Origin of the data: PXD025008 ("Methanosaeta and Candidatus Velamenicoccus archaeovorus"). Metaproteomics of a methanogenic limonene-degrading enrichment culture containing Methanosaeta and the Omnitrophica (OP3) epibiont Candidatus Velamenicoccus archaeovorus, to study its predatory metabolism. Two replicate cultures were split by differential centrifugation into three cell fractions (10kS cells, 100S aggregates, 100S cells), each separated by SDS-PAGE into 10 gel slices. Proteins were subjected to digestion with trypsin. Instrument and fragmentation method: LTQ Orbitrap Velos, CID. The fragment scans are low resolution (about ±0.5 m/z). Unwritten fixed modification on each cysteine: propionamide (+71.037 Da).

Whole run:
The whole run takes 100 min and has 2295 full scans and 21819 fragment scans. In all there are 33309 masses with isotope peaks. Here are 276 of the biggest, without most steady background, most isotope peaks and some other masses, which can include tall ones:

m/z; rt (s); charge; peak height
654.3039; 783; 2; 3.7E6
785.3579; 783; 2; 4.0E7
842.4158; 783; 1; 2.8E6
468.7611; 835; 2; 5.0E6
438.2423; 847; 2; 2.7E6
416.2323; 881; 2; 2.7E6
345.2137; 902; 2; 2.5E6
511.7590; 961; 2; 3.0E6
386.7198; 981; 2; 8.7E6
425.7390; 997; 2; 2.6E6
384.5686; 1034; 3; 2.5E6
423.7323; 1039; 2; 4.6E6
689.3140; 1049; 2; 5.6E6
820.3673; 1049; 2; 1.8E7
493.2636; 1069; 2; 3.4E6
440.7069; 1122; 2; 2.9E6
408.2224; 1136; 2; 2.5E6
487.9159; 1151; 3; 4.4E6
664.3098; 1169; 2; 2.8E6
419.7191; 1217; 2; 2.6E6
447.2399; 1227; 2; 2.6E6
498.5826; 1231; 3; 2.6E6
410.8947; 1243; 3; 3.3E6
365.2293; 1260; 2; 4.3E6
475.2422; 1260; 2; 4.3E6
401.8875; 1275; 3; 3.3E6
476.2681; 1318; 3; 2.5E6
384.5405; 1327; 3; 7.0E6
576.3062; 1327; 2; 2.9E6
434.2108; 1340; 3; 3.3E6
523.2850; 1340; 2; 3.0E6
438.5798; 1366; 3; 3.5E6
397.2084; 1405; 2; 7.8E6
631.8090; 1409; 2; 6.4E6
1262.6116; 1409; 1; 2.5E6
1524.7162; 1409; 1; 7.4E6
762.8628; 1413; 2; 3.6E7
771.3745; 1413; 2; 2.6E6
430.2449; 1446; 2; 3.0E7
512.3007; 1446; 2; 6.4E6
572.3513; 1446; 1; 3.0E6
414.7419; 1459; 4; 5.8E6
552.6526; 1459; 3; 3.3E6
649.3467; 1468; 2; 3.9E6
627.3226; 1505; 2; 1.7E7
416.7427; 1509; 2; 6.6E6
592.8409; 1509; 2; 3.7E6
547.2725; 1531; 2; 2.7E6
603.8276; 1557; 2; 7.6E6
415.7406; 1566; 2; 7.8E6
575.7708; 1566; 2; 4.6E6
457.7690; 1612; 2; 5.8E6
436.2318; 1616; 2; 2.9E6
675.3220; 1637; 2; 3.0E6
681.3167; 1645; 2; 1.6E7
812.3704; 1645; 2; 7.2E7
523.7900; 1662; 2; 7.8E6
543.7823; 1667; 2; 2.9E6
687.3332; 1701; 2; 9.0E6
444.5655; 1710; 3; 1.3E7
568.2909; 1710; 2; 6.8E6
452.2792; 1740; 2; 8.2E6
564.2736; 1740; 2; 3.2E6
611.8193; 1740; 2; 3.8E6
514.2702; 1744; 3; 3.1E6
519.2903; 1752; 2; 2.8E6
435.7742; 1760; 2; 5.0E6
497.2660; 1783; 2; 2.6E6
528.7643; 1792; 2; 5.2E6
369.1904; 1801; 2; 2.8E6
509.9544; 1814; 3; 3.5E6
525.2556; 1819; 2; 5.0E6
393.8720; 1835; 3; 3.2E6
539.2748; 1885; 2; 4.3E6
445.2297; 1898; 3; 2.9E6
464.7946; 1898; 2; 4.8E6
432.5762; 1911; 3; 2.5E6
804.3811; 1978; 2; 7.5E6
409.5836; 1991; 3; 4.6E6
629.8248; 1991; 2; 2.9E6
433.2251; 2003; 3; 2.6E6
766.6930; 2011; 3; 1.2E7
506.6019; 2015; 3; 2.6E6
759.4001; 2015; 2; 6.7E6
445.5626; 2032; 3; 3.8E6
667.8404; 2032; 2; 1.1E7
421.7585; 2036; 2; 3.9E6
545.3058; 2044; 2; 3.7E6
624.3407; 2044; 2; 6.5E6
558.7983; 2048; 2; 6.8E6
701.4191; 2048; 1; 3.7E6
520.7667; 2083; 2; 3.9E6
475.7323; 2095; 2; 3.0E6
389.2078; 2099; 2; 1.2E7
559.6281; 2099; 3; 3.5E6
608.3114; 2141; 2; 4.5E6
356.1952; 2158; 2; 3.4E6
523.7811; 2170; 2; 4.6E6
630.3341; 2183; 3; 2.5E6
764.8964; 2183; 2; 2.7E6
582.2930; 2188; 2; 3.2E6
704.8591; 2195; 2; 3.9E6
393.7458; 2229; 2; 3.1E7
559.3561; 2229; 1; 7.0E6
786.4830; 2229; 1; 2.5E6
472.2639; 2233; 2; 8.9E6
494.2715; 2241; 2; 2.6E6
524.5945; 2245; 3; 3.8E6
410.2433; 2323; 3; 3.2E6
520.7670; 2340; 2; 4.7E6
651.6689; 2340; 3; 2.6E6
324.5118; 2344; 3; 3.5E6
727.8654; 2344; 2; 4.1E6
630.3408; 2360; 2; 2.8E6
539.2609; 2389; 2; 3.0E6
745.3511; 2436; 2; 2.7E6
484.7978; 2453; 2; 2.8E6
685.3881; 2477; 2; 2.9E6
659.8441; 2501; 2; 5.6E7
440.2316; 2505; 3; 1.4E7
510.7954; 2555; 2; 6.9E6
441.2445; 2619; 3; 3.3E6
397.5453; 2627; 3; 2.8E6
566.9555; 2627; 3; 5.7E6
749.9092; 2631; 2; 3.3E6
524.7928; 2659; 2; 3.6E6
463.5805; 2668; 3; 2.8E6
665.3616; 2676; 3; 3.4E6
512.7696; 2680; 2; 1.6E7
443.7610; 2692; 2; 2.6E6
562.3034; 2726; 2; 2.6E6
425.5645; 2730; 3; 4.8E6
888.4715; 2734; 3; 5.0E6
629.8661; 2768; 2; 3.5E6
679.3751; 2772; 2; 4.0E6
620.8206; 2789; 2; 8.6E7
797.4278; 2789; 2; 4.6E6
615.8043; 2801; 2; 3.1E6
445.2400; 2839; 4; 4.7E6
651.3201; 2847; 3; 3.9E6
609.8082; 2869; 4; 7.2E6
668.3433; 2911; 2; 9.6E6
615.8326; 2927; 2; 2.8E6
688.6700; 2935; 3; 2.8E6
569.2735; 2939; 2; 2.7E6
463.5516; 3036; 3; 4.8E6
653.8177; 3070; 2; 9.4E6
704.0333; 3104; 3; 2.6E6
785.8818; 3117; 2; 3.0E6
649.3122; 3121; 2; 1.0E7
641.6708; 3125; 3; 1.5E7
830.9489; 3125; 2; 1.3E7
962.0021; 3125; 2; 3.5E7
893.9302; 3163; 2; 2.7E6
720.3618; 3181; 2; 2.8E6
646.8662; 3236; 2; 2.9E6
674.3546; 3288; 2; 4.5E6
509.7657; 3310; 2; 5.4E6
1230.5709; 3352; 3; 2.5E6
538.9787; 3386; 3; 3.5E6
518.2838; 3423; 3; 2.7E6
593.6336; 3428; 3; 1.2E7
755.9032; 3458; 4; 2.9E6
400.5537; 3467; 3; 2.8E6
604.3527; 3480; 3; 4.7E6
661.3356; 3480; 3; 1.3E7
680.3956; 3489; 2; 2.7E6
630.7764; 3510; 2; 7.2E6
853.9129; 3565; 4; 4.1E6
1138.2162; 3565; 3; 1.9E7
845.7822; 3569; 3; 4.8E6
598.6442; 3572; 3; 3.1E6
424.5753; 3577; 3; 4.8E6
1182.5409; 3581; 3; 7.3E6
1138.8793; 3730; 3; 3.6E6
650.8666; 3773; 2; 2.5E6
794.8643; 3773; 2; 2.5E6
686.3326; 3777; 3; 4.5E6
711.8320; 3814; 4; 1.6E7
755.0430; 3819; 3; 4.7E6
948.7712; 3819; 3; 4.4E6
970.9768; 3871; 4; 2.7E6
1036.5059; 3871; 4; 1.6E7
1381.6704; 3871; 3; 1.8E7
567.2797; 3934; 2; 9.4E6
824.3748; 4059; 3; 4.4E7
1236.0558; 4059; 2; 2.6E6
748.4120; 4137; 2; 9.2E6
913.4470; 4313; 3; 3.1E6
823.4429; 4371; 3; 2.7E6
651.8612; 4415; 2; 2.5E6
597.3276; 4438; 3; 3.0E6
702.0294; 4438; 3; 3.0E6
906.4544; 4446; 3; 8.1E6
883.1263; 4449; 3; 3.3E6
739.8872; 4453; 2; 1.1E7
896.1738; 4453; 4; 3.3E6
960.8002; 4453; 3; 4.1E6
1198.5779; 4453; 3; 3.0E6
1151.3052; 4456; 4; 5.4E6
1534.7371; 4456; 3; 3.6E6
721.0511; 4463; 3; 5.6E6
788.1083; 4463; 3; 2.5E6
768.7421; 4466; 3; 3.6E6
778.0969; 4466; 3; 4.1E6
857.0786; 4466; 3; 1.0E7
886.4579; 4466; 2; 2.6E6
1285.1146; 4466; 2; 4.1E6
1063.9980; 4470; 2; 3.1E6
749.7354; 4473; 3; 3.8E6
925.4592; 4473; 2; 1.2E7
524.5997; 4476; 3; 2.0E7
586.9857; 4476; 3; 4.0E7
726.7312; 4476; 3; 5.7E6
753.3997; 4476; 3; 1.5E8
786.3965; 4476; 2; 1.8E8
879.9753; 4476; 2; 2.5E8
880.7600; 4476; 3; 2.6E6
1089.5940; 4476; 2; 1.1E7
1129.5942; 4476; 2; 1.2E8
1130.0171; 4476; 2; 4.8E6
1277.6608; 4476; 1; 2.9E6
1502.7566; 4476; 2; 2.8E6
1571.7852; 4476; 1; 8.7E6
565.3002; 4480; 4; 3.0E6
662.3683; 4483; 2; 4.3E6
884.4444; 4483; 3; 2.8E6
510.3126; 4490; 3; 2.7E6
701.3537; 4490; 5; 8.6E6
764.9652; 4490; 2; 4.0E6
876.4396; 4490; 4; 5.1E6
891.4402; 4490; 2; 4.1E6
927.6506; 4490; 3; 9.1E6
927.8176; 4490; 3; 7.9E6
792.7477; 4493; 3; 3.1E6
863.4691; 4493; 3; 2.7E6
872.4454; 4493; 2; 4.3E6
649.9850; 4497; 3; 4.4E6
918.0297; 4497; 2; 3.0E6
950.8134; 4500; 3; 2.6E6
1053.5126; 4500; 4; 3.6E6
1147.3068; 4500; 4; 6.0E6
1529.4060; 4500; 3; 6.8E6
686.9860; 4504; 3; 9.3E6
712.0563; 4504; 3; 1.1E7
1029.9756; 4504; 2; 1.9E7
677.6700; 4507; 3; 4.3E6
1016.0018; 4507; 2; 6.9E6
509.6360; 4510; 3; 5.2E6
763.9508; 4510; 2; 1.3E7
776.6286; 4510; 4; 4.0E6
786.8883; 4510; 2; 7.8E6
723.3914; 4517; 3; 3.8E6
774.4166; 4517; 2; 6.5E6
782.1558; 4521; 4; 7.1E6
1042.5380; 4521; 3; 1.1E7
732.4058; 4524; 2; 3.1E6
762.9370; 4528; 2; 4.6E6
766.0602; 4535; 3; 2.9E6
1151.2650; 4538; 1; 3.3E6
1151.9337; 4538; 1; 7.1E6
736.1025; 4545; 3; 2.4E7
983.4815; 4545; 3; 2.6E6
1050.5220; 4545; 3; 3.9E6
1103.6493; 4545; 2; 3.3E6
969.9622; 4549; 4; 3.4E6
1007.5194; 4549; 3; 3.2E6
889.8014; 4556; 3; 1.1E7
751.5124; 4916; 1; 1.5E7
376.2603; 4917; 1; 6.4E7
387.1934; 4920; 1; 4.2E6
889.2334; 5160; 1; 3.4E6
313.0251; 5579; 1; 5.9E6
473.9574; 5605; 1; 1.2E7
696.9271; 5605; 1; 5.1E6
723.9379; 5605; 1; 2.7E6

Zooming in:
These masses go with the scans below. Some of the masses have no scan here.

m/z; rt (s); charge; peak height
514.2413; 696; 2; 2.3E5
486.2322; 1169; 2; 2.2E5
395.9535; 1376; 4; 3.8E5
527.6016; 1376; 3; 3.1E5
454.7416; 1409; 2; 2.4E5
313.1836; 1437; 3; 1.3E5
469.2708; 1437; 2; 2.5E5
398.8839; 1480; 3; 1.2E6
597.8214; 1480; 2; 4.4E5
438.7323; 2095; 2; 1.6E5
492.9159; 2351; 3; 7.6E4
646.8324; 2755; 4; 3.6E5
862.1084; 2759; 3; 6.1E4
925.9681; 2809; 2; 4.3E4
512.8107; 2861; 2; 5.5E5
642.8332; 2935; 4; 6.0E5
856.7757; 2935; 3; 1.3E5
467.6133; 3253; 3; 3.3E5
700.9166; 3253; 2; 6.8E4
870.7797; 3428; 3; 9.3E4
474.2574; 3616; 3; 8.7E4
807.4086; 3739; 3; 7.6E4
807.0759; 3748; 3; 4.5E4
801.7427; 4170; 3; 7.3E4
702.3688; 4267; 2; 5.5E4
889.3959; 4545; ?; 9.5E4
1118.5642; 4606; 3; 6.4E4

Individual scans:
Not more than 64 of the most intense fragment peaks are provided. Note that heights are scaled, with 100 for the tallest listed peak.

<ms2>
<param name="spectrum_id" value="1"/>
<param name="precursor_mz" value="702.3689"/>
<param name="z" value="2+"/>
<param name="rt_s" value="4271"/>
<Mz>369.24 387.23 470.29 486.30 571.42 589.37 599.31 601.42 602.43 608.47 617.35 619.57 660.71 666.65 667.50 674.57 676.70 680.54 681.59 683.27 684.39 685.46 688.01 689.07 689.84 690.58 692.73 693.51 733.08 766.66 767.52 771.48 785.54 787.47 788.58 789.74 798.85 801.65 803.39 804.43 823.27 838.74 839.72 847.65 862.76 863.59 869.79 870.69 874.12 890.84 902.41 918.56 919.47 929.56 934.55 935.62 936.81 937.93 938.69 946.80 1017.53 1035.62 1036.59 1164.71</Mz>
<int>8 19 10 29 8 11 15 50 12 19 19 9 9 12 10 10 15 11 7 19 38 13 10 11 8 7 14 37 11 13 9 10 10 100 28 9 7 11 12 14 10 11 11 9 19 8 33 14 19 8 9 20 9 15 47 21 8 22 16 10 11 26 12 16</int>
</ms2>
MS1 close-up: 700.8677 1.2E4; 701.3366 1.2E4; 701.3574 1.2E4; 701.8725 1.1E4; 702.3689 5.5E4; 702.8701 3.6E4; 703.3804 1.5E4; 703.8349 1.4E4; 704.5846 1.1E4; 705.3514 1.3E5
Proposed peptide: [Gln->pyro-Glu]-QKETFWDVVLR - 0.99
Peak labels: 787.47 -> y6+, 601.42 -> y5+, 934.55 -> y7+, 693.51 -> p-H2O++, 486.30 -> y4+, 788.58 -> y6+ iso1, 1035.62 -> y8+, 935.62 -> y7+ iso1, 918.56 -> b7+, 387.23 -> y3+, 617.35 -> b5+, 1164.71 -> y9+, 599.31 -> b5-H2O+, 1036.59 -> y8+ iso1, 803.39 -> b6+, 602.43 -> y5+ iso1, 1017.53 -> b8+, 470.29 -> b4+, 919.47 -> b7+ iso1, 369.24 -> b3+

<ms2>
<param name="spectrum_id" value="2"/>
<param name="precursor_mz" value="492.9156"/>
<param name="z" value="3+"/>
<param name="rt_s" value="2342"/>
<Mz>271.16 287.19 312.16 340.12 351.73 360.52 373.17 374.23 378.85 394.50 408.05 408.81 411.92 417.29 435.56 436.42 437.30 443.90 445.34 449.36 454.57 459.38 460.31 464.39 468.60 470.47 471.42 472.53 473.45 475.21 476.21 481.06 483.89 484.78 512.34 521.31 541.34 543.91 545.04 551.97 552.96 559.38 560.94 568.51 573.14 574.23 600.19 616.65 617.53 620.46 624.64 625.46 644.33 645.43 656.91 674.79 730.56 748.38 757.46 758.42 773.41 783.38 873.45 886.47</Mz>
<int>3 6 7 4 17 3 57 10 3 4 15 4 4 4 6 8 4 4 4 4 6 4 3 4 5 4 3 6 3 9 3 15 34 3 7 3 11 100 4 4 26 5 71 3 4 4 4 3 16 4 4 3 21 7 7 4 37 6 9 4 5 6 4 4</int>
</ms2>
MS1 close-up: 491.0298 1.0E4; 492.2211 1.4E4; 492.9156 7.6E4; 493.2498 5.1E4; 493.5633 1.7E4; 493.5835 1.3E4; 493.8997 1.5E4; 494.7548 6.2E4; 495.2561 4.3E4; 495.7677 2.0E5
Proposed peptide: QDIPHELGVDPEK - 0.99
Peak labels: 543.91 -> b10-H2O++, 560.94 -> y10++, 373.17 -> y3+, 552.96 -> b10++, 644.33 -> y6+, 351.73 -> b6-H2O++, 617.53 -> y11++, 374.23 -> y3+ iso1, 757.46 -> y7+, 645.43 -> y6+ iso1, 886.47 -> y8+, 758.42 -> y7+ iso1

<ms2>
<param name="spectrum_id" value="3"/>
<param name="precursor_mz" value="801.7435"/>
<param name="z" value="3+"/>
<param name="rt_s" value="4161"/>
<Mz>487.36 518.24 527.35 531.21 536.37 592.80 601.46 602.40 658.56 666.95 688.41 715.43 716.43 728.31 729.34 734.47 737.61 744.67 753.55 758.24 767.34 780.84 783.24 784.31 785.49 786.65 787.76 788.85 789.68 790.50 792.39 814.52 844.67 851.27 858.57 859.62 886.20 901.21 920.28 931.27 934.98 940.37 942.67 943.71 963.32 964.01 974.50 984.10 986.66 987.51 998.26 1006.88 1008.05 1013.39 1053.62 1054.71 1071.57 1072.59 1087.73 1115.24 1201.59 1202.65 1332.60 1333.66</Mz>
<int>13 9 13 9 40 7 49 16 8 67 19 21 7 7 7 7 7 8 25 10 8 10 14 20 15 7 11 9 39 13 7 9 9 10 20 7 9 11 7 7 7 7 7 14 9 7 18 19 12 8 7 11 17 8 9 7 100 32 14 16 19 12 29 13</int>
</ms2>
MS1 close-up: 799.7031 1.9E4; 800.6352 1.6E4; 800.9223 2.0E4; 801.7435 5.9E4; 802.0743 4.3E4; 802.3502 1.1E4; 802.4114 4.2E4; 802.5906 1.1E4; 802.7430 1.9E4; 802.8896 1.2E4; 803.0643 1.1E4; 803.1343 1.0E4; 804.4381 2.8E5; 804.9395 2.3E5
Proposed peptide: RPDIVFMDINMPGQTGLETLR - 0.99
Peak labels: 1071.57 -> y10+, 666.95 -> b11++, 601.46 -> b10++, 536.37 -> y10++, 789.68 -> y7+, 1072.59 -> y10+ iso1, 1332.60 -> b11+, 715.43 -> y13++ or b12++, 858.57 -> b15++, 688.41 -> y6+, 1201.59 -> b10+, 974.50 -> y9+ or b8+, 1008.05 -> b18++, 1115.24 -> b20++ or y20-H2O++, 943.71 -> b17++, 527.35 -> y10-H2O++, 1333.66 -> b11+ iso1, 790.50 -> y7+ iso1, 518.24 -> y4+, 728.31 -> b6+

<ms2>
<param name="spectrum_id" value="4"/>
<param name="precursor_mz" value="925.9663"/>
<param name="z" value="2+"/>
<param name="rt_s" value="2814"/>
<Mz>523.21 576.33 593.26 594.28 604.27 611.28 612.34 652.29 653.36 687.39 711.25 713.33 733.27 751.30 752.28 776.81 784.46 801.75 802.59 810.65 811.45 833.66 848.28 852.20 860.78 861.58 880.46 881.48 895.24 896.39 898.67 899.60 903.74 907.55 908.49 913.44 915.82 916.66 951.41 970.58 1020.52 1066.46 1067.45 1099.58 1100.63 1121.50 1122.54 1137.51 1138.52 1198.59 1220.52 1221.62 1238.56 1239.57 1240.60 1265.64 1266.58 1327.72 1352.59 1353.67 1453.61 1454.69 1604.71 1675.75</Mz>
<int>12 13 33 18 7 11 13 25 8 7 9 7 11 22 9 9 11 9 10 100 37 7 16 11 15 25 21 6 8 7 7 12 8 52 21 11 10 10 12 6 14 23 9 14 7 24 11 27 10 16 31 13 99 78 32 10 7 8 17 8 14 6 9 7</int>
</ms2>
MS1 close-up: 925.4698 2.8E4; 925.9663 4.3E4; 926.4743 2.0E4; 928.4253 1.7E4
Proposed peptide: no confident match

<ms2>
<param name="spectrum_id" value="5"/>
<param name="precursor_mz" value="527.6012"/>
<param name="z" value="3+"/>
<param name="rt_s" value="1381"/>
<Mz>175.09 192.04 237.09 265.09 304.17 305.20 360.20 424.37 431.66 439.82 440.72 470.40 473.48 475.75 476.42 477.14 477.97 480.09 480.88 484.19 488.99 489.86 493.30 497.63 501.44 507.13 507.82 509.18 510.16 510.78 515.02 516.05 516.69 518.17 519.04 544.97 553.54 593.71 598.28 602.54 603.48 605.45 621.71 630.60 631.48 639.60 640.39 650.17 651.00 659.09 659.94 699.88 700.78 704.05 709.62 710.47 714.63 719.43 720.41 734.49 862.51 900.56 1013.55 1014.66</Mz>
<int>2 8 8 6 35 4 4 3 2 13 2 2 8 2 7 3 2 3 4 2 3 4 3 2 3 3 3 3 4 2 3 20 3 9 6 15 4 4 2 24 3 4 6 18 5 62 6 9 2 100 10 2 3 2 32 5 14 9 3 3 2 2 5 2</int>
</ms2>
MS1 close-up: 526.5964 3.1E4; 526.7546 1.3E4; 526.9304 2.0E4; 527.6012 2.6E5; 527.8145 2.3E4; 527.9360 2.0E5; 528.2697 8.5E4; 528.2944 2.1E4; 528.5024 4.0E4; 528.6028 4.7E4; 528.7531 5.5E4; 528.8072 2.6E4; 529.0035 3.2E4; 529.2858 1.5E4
Proposed peptide: YTIDKIKNEGDER - 0.99
Peak labels: 659.09 -> y11++, 639.60 -> b11++, 304.17 -> y2+, 709.62 -> y12++, 602.54 -> y10++, 630.60 -> b11-H2O++, 439.82 -> y11+++, 650.17 -> y11-H2O++, 719.43 -> y6+, 473.48 -> y12+++, 476.42 -> y4+, 265.09 -> b2+, 553.54 -> b9++, 480.88 -> y8++, 605.45 -> y5+, 493.30 -> b4+, 734.49 -> b6+, 488.99 -> b8++, 424.37 -> y7++, 720.41 -> y6+ iso1, 175.09 -> y1+, 862.51 -> b7+

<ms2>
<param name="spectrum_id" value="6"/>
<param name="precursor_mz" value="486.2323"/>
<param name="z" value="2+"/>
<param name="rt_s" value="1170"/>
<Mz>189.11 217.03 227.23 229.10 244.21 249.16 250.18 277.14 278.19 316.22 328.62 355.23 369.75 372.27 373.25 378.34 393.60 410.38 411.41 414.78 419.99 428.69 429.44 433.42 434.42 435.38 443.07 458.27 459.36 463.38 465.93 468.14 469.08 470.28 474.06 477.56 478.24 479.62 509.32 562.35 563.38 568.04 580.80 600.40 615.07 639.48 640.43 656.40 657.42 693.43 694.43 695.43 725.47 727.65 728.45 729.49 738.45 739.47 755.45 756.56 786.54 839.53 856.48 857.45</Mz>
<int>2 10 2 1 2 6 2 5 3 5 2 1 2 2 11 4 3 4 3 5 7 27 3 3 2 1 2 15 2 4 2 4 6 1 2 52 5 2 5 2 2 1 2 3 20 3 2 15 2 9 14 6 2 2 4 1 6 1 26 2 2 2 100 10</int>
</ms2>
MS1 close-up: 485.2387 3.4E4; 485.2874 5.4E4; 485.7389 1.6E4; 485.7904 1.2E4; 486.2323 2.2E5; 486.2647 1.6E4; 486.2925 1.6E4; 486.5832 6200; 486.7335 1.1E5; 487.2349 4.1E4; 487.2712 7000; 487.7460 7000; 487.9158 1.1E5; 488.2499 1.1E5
Proposed peptide: SEVFHQQP - 0.99
Peak labels: 856.48 -> b7+, 477.56 -> p-H2O++, 428.69 -> b7++, 755.45 -> y6+, 656.40 -> y5+, 857.45 -> b7+ iso1, 217.03 -> b2+, 738.45 -> y6-NH3+, 509.32 -> y4+, 316.22 -> b3+, 728.45 -> b6+, 378.34 -> y6++, 463.38 -> b4+, 600.40 -> b5+, 372.27 -> y3+, 189.11 -> a2+, 756.56 -> y6+ iso1, 657.42 -> y5+ iso1, 739.47 -> y6-NH3+ iso1, 729.49 -> b6+ iso1

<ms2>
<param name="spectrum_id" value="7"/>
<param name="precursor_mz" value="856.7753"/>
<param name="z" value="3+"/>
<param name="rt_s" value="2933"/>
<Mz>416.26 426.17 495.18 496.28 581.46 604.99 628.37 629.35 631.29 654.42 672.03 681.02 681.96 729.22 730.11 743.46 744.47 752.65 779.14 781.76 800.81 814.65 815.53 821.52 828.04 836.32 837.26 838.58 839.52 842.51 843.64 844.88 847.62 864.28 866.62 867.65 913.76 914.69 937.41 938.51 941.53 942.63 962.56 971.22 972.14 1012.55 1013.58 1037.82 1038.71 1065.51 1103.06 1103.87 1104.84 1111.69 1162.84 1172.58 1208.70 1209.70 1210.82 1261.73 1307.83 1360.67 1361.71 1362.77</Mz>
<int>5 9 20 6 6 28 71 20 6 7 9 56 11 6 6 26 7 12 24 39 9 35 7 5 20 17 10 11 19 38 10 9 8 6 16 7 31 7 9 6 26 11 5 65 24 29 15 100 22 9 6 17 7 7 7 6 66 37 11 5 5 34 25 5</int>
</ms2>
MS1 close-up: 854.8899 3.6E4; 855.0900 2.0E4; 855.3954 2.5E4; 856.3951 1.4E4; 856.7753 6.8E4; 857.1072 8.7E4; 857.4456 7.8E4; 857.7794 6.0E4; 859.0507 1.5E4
Proposed peptide: PEHMPEDTKPVVPVAVVDPDQLR - 0.99
Peak labels: 1037.82 -> y19++, 628.37 -> y5+, 1208.70 -> y11+, 971.22 -> b18++, 681.02 -> b12++, 781.76 -> y21+++, 842.51 -> y7+, 1209.70 -> y11+ iso1, 814.65 -> b15++, 1360.67 -> b12+, 913.76 -> b17++, 1012.55 -> y9+, 604.99 -> y11++, 743.46 -> y6+, 941.53 -> y8+, 1361.71 -> b12+ iso1, 779.14 -> b14++, 629.35 -> y5+ iso1, 495.18 -> b4+, 836.32 -> b7+, 1013.58 -> y9+ iso1, 752.65 -> y14++, 942.63 -> y8+ iso1, 843.64 -> y7+ iso1, 837.26 -> b7+ iso1, 672.03 -> b12-H2O++, 1065.51 -> b9+, 937.41 -> b8+, 744.47 -> y6+ iso1, 654.42 -> y12++, 1111.69 -> y10+, 1103.06 -> y20++, 631.29 -> b11++, 938.51 -> b8+ iso1, 496.28 -> b4+ iso1, 416.26 -> y3+, 1261.73 -> b11+, 1307.83 -> y12+

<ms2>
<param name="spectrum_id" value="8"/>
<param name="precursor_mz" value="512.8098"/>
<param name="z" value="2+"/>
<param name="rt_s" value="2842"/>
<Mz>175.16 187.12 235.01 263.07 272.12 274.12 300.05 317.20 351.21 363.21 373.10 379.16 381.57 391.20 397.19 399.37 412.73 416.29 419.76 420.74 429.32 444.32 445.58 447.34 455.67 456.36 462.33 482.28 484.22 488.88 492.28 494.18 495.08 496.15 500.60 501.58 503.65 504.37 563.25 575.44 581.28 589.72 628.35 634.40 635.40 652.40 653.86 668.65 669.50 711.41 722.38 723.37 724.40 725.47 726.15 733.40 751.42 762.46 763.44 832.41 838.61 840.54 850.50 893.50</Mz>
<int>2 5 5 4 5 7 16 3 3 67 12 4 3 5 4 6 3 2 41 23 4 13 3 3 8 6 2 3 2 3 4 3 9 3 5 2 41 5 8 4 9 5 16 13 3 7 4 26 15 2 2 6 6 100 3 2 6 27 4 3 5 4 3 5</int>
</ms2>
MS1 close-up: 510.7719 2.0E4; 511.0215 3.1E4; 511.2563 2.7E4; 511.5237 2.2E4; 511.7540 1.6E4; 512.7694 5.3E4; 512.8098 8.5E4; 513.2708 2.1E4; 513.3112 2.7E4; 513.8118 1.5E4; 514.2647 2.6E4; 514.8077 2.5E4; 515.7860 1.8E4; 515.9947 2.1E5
Proposed peptide: ADLPIAAVVR - 0.99
Peak labels: 725.47 -> y7+, 363.21 -> y7++, 419.76 -> y8++, 503.65 -> p-H2O++, 300.05 -> b3+, 628.35 -> y6+, 634.40 -> b7-H2O+, 444.32 -> y4+, 373.10 -> y3+, 581.28 -> b6+, 563.25 -> b6-H2O+, 652.40 -> b7+, 274.12 -> y2+, 751.42 -> b8+, 723.37 -> a8+, 838.61 -> y8+, 272.12 -> a3+, 187.12 -> b2+, 379.16 -> b4-H2O+, 492.28 -> b5-H2O+, 397.19 -> b4+, 482.28 -> a5+, 850.50 -> b9+, 832.41 -> b9-H2O+, 635.40 -> b7-H2O+ iso1, 733.40 -> b8-H2O+, 175.16 -> y1+

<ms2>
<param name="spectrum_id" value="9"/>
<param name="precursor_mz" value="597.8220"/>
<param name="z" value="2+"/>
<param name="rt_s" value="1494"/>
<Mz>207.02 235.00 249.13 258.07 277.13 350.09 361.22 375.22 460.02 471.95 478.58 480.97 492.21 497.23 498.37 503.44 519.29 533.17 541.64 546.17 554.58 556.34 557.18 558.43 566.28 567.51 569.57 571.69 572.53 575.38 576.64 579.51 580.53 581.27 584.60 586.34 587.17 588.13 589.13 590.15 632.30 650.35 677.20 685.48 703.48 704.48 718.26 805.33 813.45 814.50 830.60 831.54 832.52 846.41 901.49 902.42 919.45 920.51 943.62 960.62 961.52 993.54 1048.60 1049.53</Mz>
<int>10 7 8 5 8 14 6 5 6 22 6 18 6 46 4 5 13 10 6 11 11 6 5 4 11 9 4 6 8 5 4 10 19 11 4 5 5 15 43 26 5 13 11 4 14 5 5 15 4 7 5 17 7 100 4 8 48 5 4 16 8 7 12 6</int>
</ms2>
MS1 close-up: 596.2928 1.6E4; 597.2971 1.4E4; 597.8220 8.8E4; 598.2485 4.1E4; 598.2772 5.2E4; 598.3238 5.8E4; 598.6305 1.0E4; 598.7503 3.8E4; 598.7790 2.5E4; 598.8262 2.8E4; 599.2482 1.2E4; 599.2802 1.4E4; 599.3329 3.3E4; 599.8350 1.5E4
Proposed peptide: SFEQISKVEK - 0.99
Peak labels: 919.45 -> b8+, 589.13 -> p-H2O++, 471.95 -> y8-H2O++, 480.97 -> y8++, 831.54 -> y7+, 960.62 -> y8+, 703.48 -> y6+, 1048.60 -> b9+, 554.58 -> y9++, 207.02 -> a2+, 902.42 -> b8-NH3+, 961.52 -> y8+ iso1, 832.52 -> y7+ iso1, 814.50 -> y7-NH3+, 235.00 -> b2+, 492.21 -> b4+, 1049.53 -> b9+ iso1, 920.51 -> b8+ iso1, 503.44 -> y4+, 704.48 -> y6+ iso1, 375.22 -> y3+, 943.62 -> y8-NH3+, 813.45 -> y7-H2O+, 901.49 -> b8-H2O+, 685.48 -> y6-H2O+

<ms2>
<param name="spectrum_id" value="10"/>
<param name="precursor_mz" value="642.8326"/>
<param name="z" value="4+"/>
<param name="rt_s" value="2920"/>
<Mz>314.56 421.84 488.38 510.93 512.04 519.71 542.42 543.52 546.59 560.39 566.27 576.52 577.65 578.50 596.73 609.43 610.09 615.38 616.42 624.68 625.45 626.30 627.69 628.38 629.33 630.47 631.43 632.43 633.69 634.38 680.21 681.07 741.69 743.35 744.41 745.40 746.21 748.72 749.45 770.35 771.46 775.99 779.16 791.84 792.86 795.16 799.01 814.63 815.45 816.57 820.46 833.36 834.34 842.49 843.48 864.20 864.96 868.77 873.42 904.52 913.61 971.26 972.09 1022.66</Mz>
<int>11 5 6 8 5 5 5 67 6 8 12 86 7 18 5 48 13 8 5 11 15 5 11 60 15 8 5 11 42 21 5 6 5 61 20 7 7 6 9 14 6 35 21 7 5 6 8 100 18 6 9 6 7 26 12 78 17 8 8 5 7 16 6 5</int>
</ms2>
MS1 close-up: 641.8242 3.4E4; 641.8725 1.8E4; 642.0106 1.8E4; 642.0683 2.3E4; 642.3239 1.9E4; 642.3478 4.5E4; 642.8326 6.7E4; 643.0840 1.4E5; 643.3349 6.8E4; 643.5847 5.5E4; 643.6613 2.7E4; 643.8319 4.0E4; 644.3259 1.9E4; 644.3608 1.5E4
Same neutral mass as scan 7, at another charge and at about the same time. Recurring here: that scan's b12++, b14++, b15++, b17++, b18++, y5+, y6+ and y7+.
Proposed peptide: PEHMPEDTKPVVPVAVVDPDQLR - 0.99
Peak labels: 814.63 -> b15++, 576.52 -> b16+++, 864.20 -> b16++, 543.52 -> b15+++, 743.35 -> y6+, 628.38 -> y5+, 609.43 -> b17+++, 842.49 -> y7+, 779.16 -> b14++, 744.41 -> y6+ iso1, 578.50 -> y16+++, 971.26 -> b18++, 629.33 -> y5+ iso1, 843.48 -> y7+ iso1, 799.01 -> b22+++, 913.61 -> b17++, 681.07 -> b12++

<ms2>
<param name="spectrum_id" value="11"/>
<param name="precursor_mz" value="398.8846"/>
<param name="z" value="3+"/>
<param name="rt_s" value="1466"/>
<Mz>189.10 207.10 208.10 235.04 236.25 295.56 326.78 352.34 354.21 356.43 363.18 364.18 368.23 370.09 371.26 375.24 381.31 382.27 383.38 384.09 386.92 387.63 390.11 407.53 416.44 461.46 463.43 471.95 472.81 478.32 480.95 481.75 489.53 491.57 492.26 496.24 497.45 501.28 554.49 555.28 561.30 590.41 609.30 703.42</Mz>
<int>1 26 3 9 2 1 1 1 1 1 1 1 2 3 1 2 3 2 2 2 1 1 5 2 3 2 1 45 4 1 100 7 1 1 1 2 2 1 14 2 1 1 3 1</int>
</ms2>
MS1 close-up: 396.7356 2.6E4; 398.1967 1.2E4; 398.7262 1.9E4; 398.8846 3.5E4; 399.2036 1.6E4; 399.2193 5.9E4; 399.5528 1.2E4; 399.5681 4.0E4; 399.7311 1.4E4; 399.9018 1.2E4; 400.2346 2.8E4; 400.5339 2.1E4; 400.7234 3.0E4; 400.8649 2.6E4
Same neutral mass as scan 9, at another charge and at about the same time. The peaks in common include scan 9's b2+, y8++ and y9++.
Proposed peptide: SFEQISKVEK - 0.99
Peak labels: 480.95 -> y8++, 471.95 -> y8-H2O++, 207.10 -> a2+, 554.49 -> y9++, 235.04 -> b2+, 416.44 -> y7++, 370.09 -> y9+++

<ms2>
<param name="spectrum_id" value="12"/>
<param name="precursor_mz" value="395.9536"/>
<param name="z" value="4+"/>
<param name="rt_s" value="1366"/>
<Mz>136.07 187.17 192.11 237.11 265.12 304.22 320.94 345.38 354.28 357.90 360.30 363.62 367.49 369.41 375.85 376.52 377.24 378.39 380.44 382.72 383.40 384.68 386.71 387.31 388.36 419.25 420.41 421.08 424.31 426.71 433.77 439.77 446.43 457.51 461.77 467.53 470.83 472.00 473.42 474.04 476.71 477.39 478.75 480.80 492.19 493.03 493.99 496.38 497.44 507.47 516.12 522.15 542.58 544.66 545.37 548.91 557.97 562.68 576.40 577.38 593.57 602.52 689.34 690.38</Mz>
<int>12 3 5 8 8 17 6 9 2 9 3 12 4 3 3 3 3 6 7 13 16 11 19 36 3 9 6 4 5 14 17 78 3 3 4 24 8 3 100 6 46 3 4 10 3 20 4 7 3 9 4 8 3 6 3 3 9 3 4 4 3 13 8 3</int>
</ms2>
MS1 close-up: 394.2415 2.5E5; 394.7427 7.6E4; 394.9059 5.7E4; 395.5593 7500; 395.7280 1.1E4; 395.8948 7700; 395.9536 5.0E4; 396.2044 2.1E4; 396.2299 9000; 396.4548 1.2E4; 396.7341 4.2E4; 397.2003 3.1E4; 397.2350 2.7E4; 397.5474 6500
The same neutral mass as scan 5, at another charge and at about the same time. The peaks in common include scan 5's b2+, y2+, y7++, y8++, y10++, y11+++ and y12+++.
Proposed peptide: YTIDKIKNEGDER - 0.99
Peak labels: 473.42 -> y12+++, 439.77 -> y11+++, 304.22 -> y2+, 426.71 -> b11+++, 602.52 -> y10++, 136.07 -> imm Y, 480.80 -> y8++, 419.25 -> y3+, 237.11 -> a2+, 265.12 -> b2+, 378.39 -> b3+, 424.31 -> y7++

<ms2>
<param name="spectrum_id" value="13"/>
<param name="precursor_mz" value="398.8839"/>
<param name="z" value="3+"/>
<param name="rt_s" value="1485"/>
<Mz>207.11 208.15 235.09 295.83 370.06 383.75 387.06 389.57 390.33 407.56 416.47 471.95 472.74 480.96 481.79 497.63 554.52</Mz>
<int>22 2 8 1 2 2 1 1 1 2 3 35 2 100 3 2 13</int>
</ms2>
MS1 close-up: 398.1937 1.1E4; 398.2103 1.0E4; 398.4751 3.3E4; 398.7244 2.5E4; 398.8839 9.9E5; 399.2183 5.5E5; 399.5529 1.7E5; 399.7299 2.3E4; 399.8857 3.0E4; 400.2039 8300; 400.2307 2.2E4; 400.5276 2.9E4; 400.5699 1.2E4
Same neutral mass as scan 9, at another charge and at about the same time. The peaks in common include scan 9's b2+, y8++ and y9++.
Proposed peptide: SFEQISKVEK - 0.90
Peak labels: 480.96 -> y8++, 471.95 -> y8-H2O++, 207.11 -> a2+, 554.52 -> y9++, 235.09 -> b2+, 416.47 -> y7++, 370.06 -> y9+++

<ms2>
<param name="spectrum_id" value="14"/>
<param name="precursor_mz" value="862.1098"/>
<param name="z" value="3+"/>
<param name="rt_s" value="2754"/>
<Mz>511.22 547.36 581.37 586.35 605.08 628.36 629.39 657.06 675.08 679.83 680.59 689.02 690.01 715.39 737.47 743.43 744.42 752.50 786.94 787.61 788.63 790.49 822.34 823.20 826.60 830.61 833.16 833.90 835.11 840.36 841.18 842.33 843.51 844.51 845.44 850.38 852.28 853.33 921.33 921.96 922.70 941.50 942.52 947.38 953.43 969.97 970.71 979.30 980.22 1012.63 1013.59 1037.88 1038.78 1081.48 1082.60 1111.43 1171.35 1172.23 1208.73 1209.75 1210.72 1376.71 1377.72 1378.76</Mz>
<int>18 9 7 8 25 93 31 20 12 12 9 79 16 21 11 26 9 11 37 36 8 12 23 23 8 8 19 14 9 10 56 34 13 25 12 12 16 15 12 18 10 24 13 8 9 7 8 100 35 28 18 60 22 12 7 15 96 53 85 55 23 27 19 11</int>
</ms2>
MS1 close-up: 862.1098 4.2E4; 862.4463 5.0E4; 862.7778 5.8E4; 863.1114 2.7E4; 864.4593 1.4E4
Compared with scan 7, this peptide measures about 16.00 Da heavier. Recurring here: that scan's y5+, y6+, y8+, y9+, y11+, y11++, y14++ and y19++. Shifted by that mass: that scan's b4+ to 511.22, b7+ to 852.28, b8+ to 953.43, b9+ to 1081.48, b12+ to 1376.71.
Proposed peptide: PEHM[Oxidation]PEDTKPVVPVAVVDPDQLR - 0.99
Peak labels: 979.30 -> b18++, 628.36 -> y5+, 1208.73 -> y11+, 689.02 -> b12++, 1037.88 -> y19++, 1209.75 -> y11+ iso1, 786.94 -> b14++, 629.39 -> y5+ iso1, 1012.63 -> y9+, 1376.71 -> b12+, 743.43 -> y6+, 605.08 -> y11++, 941.50 -> y8+, 822.34 -> b15++, 1377.72 -> b12+ iso1, 1013.59 -> y9+ iso1, 511.22 -> b4+, 852.28 -> b7+, 1111.43 -> y20++, 942.52 -> y8+ iso1, 1081.48 -> b9+, 737.47 -> b13++ or b6+, 752.50 -> y14++, 744.42 -> y6+ iso1, 953.43 -> b8+, 969.97 -> b18-H2O++, 1082.60 -> b9+ iso1

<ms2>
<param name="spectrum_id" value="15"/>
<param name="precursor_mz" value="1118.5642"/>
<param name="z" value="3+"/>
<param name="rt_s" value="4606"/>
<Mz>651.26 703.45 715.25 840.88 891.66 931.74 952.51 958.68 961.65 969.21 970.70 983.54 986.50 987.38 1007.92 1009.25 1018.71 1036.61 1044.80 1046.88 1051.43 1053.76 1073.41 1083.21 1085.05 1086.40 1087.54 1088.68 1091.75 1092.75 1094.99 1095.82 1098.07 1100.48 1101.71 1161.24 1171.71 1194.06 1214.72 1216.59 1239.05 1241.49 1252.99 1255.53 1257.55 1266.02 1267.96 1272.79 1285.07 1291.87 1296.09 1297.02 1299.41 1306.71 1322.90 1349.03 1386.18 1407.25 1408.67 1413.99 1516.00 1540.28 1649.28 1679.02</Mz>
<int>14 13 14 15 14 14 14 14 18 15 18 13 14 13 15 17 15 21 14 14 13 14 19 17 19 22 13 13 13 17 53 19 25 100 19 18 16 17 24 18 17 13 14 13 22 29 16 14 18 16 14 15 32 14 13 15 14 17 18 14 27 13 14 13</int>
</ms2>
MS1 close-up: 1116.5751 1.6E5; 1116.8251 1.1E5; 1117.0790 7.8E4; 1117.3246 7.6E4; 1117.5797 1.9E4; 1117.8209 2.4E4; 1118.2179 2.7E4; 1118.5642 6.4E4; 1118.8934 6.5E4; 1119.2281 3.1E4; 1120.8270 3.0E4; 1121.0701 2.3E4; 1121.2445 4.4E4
Proposed peptide: unassigned

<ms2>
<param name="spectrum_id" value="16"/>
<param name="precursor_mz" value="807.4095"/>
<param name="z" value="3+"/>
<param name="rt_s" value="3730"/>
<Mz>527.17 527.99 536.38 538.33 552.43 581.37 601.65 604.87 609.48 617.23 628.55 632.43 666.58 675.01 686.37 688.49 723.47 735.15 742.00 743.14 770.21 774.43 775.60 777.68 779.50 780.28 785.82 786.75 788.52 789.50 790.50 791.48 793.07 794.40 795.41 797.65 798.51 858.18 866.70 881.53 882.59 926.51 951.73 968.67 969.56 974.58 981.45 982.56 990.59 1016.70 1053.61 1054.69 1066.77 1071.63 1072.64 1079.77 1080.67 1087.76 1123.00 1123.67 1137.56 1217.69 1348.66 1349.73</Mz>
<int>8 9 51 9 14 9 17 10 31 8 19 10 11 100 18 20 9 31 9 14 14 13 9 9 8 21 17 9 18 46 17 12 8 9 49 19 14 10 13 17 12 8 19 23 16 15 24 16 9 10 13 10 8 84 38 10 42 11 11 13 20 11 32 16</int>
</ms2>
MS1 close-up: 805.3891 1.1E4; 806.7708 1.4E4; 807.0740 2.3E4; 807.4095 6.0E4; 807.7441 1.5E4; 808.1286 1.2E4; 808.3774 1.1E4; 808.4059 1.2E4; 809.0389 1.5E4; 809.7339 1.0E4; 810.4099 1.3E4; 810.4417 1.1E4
Proposed peptide: RPDIVFM[Oxidation]DINMPGQTGLETLR via the M+1 peak - 0.95
Peak labels: 675.01 -> b11++, 1071.63 -> y10+, 536.38 -> y10++, 789.50 -> y7+, 1072.64 -> y10+ iso1, 1348.66 -> b11+, 609.48 -> b10++, 688.49 -> y6+, 951.73 -> b17++, 790.50 -> y7+ iso1, 1349.73 -> b11+ iso1, 974.58 -> y9+, 552.43 -> b9++, 866.70 -> b15++, 1123.00 -> b20++ or y20-H2O++, 1217.69 -> b10+, 990.59 -> b8+, 581.37 -> b5+, 723.47 -> b12++, 1066.77 -> b19++, 527.17 -> y10-H2O++

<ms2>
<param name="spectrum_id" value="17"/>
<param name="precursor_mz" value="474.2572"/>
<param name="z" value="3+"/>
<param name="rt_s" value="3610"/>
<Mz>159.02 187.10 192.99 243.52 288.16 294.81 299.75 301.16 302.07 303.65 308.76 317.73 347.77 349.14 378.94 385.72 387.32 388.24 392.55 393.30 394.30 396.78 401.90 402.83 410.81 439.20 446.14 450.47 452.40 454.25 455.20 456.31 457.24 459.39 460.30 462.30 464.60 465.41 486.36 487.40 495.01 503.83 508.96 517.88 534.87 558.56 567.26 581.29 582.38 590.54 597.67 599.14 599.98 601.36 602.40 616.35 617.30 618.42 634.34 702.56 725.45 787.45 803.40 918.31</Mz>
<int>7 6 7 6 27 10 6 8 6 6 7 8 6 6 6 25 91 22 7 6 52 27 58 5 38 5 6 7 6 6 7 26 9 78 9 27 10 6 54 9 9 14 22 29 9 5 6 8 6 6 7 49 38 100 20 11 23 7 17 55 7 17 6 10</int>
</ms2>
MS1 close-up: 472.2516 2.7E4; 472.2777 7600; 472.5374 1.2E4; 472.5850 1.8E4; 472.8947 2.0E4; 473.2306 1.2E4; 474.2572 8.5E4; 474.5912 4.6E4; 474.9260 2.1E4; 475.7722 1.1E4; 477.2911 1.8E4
Relative to scan 1, the neutral mass is about 17.03 Da heavier. The peaks in common include scan 1's y3+, y4+, y5+ and y6+. Moved by the same mass: that scan's b5+ to 634.34.
Proposed peptide: QKETFWDVVLR - 0.99
Peak labels: 601.36 -> y5+, 387.32 -> y3+, 401.90 -> b6-H2O++, 486.36 -> y4+, 394.30 -> y6++, 410.81 -> b6++, 517.88 -> b8++, 288.16 -> y2+, 385.72 -> y6-NH3++ or y6-H2O++, 617.30 -> b5-NH3+, 388.24 -> y3+ iso1, 508.96 -> b8-H2O++, 602.40 -> y5+ iso1, 787.45 -> y6+, 634.34 -> b5+, 616.35 -> b5-H2O+, 487.40 -> y4+ iso1, 301.16 -> y5++, 317.73 -> b5++, 159.02 -> imm W, 618.42 -> b5-NH3+ iso1, 567.26 -> b9++, 803.40 -> b6-NH3+

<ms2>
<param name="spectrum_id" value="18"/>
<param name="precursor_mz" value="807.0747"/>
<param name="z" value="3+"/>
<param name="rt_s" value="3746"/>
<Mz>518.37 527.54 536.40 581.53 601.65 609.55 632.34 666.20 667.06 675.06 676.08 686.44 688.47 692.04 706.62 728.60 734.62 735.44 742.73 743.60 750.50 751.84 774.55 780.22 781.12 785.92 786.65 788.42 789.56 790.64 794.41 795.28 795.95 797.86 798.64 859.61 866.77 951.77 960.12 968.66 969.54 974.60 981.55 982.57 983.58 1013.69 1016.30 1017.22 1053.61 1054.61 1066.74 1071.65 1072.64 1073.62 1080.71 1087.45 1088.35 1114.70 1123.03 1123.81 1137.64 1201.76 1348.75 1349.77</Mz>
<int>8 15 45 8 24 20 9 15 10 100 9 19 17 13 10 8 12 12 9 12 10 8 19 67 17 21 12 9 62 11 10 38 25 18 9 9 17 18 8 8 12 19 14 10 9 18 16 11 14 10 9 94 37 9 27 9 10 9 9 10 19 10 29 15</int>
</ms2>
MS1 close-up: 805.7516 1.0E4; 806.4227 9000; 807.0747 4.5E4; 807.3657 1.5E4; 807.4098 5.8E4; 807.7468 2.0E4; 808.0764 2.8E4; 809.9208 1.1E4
Against scan 3, the neutral mass is about 15.99 Da heavier. Shared peaks include that scan's b10+, y4+, y6+, y7+, y10+ and y10++. Moved by the same mass, divided by the ion's charge: that scan's b11+ to 1348.75, b11++ to 675.06, b15++ to 866.77, b17++ to 951.77, b18++ to 1016.30.
Proposed peptide: RPDIVFMDINM[Oxidation]PGQTGLETLR - 0.95
Peak labels: 675.06 -> b11++, 1071.65 -> y10+, 789.56 -> y7+, 536.40 -> y10++, 1072.64 -> y10+ iso1, 1348.75 -> b11+, 974.60 -> y9+ or b8+, 951.77 -> b17++, 688.47 -> y6+, 866.77 -> b15++, 1016.30 -> b18++, 1349.77 -> b11+ iso1, 969.54 -> y17++, 790.64 -> y7+ iso1, 1201.76 -> b10+, 1066.74 -> b19++, 859.61 -> b7+, 518.37 -> y4+, 751.84 -> b13++

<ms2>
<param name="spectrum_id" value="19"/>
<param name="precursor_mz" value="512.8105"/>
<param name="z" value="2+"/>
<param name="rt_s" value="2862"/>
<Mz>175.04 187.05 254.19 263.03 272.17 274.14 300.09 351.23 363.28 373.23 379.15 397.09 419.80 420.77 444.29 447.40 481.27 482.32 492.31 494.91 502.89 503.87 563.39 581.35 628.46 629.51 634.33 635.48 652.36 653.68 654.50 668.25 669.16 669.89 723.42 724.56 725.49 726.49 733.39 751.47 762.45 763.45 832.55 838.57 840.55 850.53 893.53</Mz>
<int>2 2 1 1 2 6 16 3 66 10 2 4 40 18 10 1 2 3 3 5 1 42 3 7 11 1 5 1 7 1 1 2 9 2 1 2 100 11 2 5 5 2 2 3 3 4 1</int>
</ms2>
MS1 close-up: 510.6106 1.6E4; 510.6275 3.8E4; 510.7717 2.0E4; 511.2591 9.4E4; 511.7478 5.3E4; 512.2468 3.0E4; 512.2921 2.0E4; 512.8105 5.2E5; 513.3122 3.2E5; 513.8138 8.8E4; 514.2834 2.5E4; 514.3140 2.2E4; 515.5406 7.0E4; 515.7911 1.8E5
Same precursor as scan 8 and at about the same time. The peaks in common include scan 8's y2+, y3+, y4+, y6+, y7+, y7++, y8+ and y8++.
Proposed peptide: ADLPIAAVVR - 0.99
Peak labels: 725.49 -> y7+, 363.28 -> y7++, 503.87 -> p-H2O++, 419.80 -> y8++, 300.09 -> b3+, 726.49 -> y7+ iso1, 628.46 -> y6+, 444.29 -> y4+, 373.23 -> y3+, 581.35 -> b6+, 652.36 -> b7+, 274.14 -> y2+, 634.33 -> b7-H2O+, 751.47 -> b8+, 850.53 -> b9+, 397.09 -> b4+, 838.57 -> y8+, 563.39 -> b6-H2O+, 482.32 -> a5+, 492.31 -> b5-H2O+, 379.15 -> b4-H2O+, 272.17 -> a3+, 175.04 -> y1+, 832.55 -> b9-H2O+, 629.51 -> y6+ iso1, 635.48 -> b7-H2O+ iso1

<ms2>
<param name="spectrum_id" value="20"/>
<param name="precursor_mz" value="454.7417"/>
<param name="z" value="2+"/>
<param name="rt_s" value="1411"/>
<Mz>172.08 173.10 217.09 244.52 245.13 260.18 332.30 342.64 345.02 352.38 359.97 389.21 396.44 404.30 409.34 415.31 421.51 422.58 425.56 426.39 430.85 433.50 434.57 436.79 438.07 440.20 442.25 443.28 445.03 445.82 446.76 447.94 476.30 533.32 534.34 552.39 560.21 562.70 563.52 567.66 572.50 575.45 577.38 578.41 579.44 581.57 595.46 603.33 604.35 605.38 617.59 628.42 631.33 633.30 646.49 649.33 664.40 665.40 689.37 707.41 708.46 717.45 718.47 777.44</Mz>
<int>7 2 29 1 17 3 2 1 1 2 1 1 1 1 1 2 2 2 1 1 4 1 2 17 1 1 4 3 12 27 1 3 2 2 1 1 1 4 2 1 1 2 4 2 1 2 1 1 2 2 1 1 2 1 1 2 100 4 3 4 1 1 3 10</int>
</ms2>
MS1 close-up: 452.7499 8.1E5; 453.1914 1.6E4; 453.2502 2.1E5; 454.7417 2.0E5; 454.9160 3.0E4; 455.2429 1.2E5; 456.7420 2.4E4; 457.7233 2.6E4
Proposed peptide: MISTSEIK - 0.99
Peak labels: 664.40 -> y6+, 217.09 -> a2+, 445.82 -> p-H2O++, 245.13 -> b2+, 777.44 -> y7+, 665.40 -> y6+ iso1, 577.38 -> y5+, 260.18 -> y2+, 332.30 -> b3+, 578.41 -> y5+ iso1

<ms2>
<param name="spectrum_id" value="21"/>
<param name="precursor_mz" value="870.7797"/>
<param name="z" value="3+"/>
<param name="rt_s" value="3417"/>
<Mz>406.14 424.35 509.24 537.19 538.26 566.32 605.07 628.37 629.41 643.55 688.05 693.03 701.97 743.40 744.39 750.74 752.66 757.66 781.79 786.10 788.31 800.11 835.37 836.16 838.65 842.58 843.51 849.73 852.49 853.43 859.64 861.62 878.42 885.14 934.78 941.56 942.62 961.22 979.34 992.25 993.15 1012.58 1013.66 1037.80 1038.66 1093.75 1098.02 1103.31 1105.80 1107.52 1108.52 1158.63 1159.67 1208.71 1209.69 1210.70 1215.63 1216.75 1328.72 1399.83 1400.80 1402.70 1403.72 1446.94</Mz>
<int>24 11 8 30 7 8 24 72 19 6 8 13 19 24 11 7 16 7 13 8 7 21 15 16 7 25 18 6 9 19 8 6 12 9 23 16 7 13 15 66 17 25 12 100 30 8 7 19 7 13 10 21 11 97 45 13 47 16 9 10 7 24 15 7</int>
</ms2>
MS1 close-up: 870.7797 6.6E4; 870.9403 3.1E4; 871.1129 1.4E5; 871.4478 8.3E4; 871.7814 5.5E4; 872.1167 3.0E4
Compared with scan 7, the neutral mass is about 42.01 Da heavier. Shared peaks include scan 7's y7+, y8+, y9+, y11+, y11++, y14++, y19++ and y20++. Moved by the same mass: that scan's b4+ to 537.19, b7+ to 878.42, b8+ to 979.34, b9+ to 1107.52, b12+ to 1402.70.
Proposed peptide: [Acetyl]-PEHMPEDTKPVVPVAVVDPDQLR - 0.99
Peak labels: 1037.80 -> y19++, 1208.71 -> y11+, 628.37 -> y5+, 992.25 -> b18++, 1209.69 -> y11+ iso1, 537.19 -> b4+, 1012.58 -> y9+, 842.58 -> y7+, 605.07 -> y11++, 743.40 -> y6+, 406.14 -> b3+, 1402.70 -> b12+, 934.78 -> b17++, 800.11 -> b14++, 701.97 -> b12++, 629.41 -> y5+ iso1, 1103.31 -> y20++, 941.56 -> y8+, 752.66 -> y14++, 979.34 -> b8+, 1403.72 -> b12+ iso1, 835.37 -> b15++, 1107.52 -> b9+, 693.03 -> b12-H2O++, 1013.66 -> y9+ iso1, 878.42 -> b7+, 744.39 -> y6+ iso1, 1108.52 -> b9+ iso1, 885.14 -> b16++, 509.24 -> a4+, 1093.75 -> y10-H2O+, 538.26 -> b4+ iso1, 942.62 -> y8+ iso1, 1098.02 -> b20++, 750.74 -> b13++, 643.55 -> b11-H2O++

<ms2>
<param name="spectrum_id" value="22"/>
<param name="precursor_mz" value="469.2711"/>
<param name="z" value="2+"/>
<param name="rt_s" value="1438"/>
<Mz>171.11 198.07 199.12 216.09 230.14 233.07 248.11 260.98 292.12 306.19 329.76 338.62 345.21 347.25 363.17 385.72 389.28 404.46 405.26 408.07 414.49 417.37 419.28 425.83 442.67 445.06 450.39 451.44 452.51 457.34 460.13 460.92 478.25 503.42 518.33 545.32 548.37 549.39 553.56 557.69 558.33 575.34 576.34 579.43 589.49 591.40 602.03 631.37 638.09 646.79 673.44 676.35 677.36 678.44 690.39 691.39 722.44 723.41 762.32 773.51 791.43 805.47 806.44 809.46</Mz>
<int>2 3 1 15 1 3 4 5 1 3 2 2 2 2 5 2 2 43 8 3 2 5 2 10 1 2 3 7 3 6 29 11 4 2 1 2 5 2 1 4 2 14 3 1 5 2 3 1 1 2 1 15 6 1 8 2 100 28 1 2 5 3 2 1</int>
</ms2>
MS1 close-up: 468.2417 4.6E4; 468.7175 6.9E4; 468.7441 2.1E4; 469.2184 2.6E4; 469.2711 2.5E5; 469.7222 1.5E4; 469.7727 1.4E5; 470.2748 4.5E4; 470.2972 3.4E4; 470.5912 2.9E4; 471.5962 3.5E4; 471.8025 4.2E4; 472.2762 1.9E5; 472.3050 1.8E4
Proposed peptide: SKFDLVTK - 0.99
Peak labels: 722.44 -> y6+, 723.41 -> y6+ iso1, 216.09 -> b2+, 575.34 -> y5+, 425.83 -> y7++, 690.39 -> b6+, 791.43 -> b7+, 363.17 -> b3+, 248.11 -> y2+, 478.25 -> b4+, 198.07 -> b2-H2O+, 576.34 -> y5+ iso1, 691.39 -> b6+ iso1, 345.21 -> b3-H2O+

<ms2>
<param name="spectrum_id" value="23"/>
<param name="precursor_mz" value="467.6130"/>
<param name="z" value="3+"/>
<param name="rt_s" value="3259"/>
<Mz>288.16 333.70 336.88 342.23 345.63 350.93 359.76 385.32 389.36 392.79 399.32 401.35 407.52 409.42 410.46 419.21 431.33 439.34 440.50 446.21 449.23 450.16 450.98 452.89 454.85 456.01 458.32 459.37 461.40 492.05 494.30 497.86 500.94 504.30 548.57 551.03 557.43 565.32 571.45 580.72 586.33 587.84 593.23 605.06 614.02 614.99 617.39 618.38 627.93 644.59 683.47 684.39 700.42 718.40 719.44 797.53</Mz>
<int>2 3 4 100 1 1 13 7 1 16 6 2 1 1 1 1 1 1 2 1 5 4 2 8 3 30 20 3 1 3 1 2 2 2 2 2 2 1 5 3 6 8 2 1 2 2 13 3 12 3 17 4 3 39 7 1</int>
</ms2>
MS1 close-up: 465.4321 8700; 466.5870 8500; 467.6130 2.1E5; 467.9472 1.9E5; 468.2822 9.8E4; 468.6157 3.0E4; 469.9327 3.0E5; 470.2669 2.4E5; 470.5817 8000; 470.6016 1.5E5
Proposed peptide: KIFDLTPQGIIR - 0.99
Peak labels: 342.23 -> y6++, 718.40 -> b6+, 458.32 -> y4+, 683.47 -> y6+, 392.79 -> y7++, 359.76 -> b6++, 617.39 -> b5+, 627.93 -> y11-H2O++, 719.44 -> b6+ iso1, 586.33 -> y5+, 449.23 -> y8++, 684.39 -> y6+ iso1, 459.37 -> y4+ iso1, 618.38 -> b5+ iso1, 700.42 -> b6-H2O+, 288.16 -> y2+, 401.35 -> y3+

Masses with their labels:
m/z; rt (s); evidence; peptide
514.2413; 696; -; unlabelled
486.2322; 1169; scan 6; SEVFHQQP
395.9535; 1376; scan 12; YTIDKIKNEGDER
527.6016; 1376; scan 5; YTIDKIKNEGDER
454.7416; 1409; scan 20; MISTSEIK
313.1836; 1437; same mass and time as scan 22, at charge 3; SKFDLVTK
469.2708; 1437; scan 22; SKFDLVTK
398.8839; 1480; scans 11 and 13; SFEQISKVEK
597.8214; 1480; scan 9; SFEQISKVEK
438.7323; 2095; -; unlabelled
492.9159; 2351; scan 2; QDIPHELGVDPEK
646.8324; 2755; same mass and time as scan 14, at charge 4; PEHM[Oxidation]PEDTKPVVPVAVVDPDQLR
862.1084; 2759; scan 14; PEHM[Oxidation]PEDTKPVVPVAVVDPDQLR
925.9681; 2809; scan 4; unlabelled
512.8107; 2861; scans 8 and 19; ADLPIAAVVR
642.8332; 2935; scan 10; PEHMPEDTKPVVPVAVVDPDQLR
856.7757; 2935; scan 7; PEHMPEDTKPVVPVAVVDPDQLR
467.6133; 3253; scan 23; KIFDLTPQGIIR
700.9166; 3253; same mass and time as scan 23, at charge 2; KIFDLTPQGIIR
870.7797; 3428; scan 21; [Acetyl]-PEHMPEDTKPVVPVAVVDPDQLR
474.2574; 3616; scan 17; QKETFWDVVLR
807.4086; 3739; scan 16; RPDIVFM[Oxidation]DINMPGQTGLETLR via the M+1 peak
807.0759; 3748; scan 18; RPDIVFMDINM[Oxidation]PGQTGLETLR
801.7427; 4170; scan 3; RPDIVFMDINMPGQTGLETLR
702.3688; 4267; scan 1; [Gln->pyro-Glu]-QKETFWDVVLR
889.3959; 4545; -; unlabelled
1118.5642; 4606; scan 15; unlabelled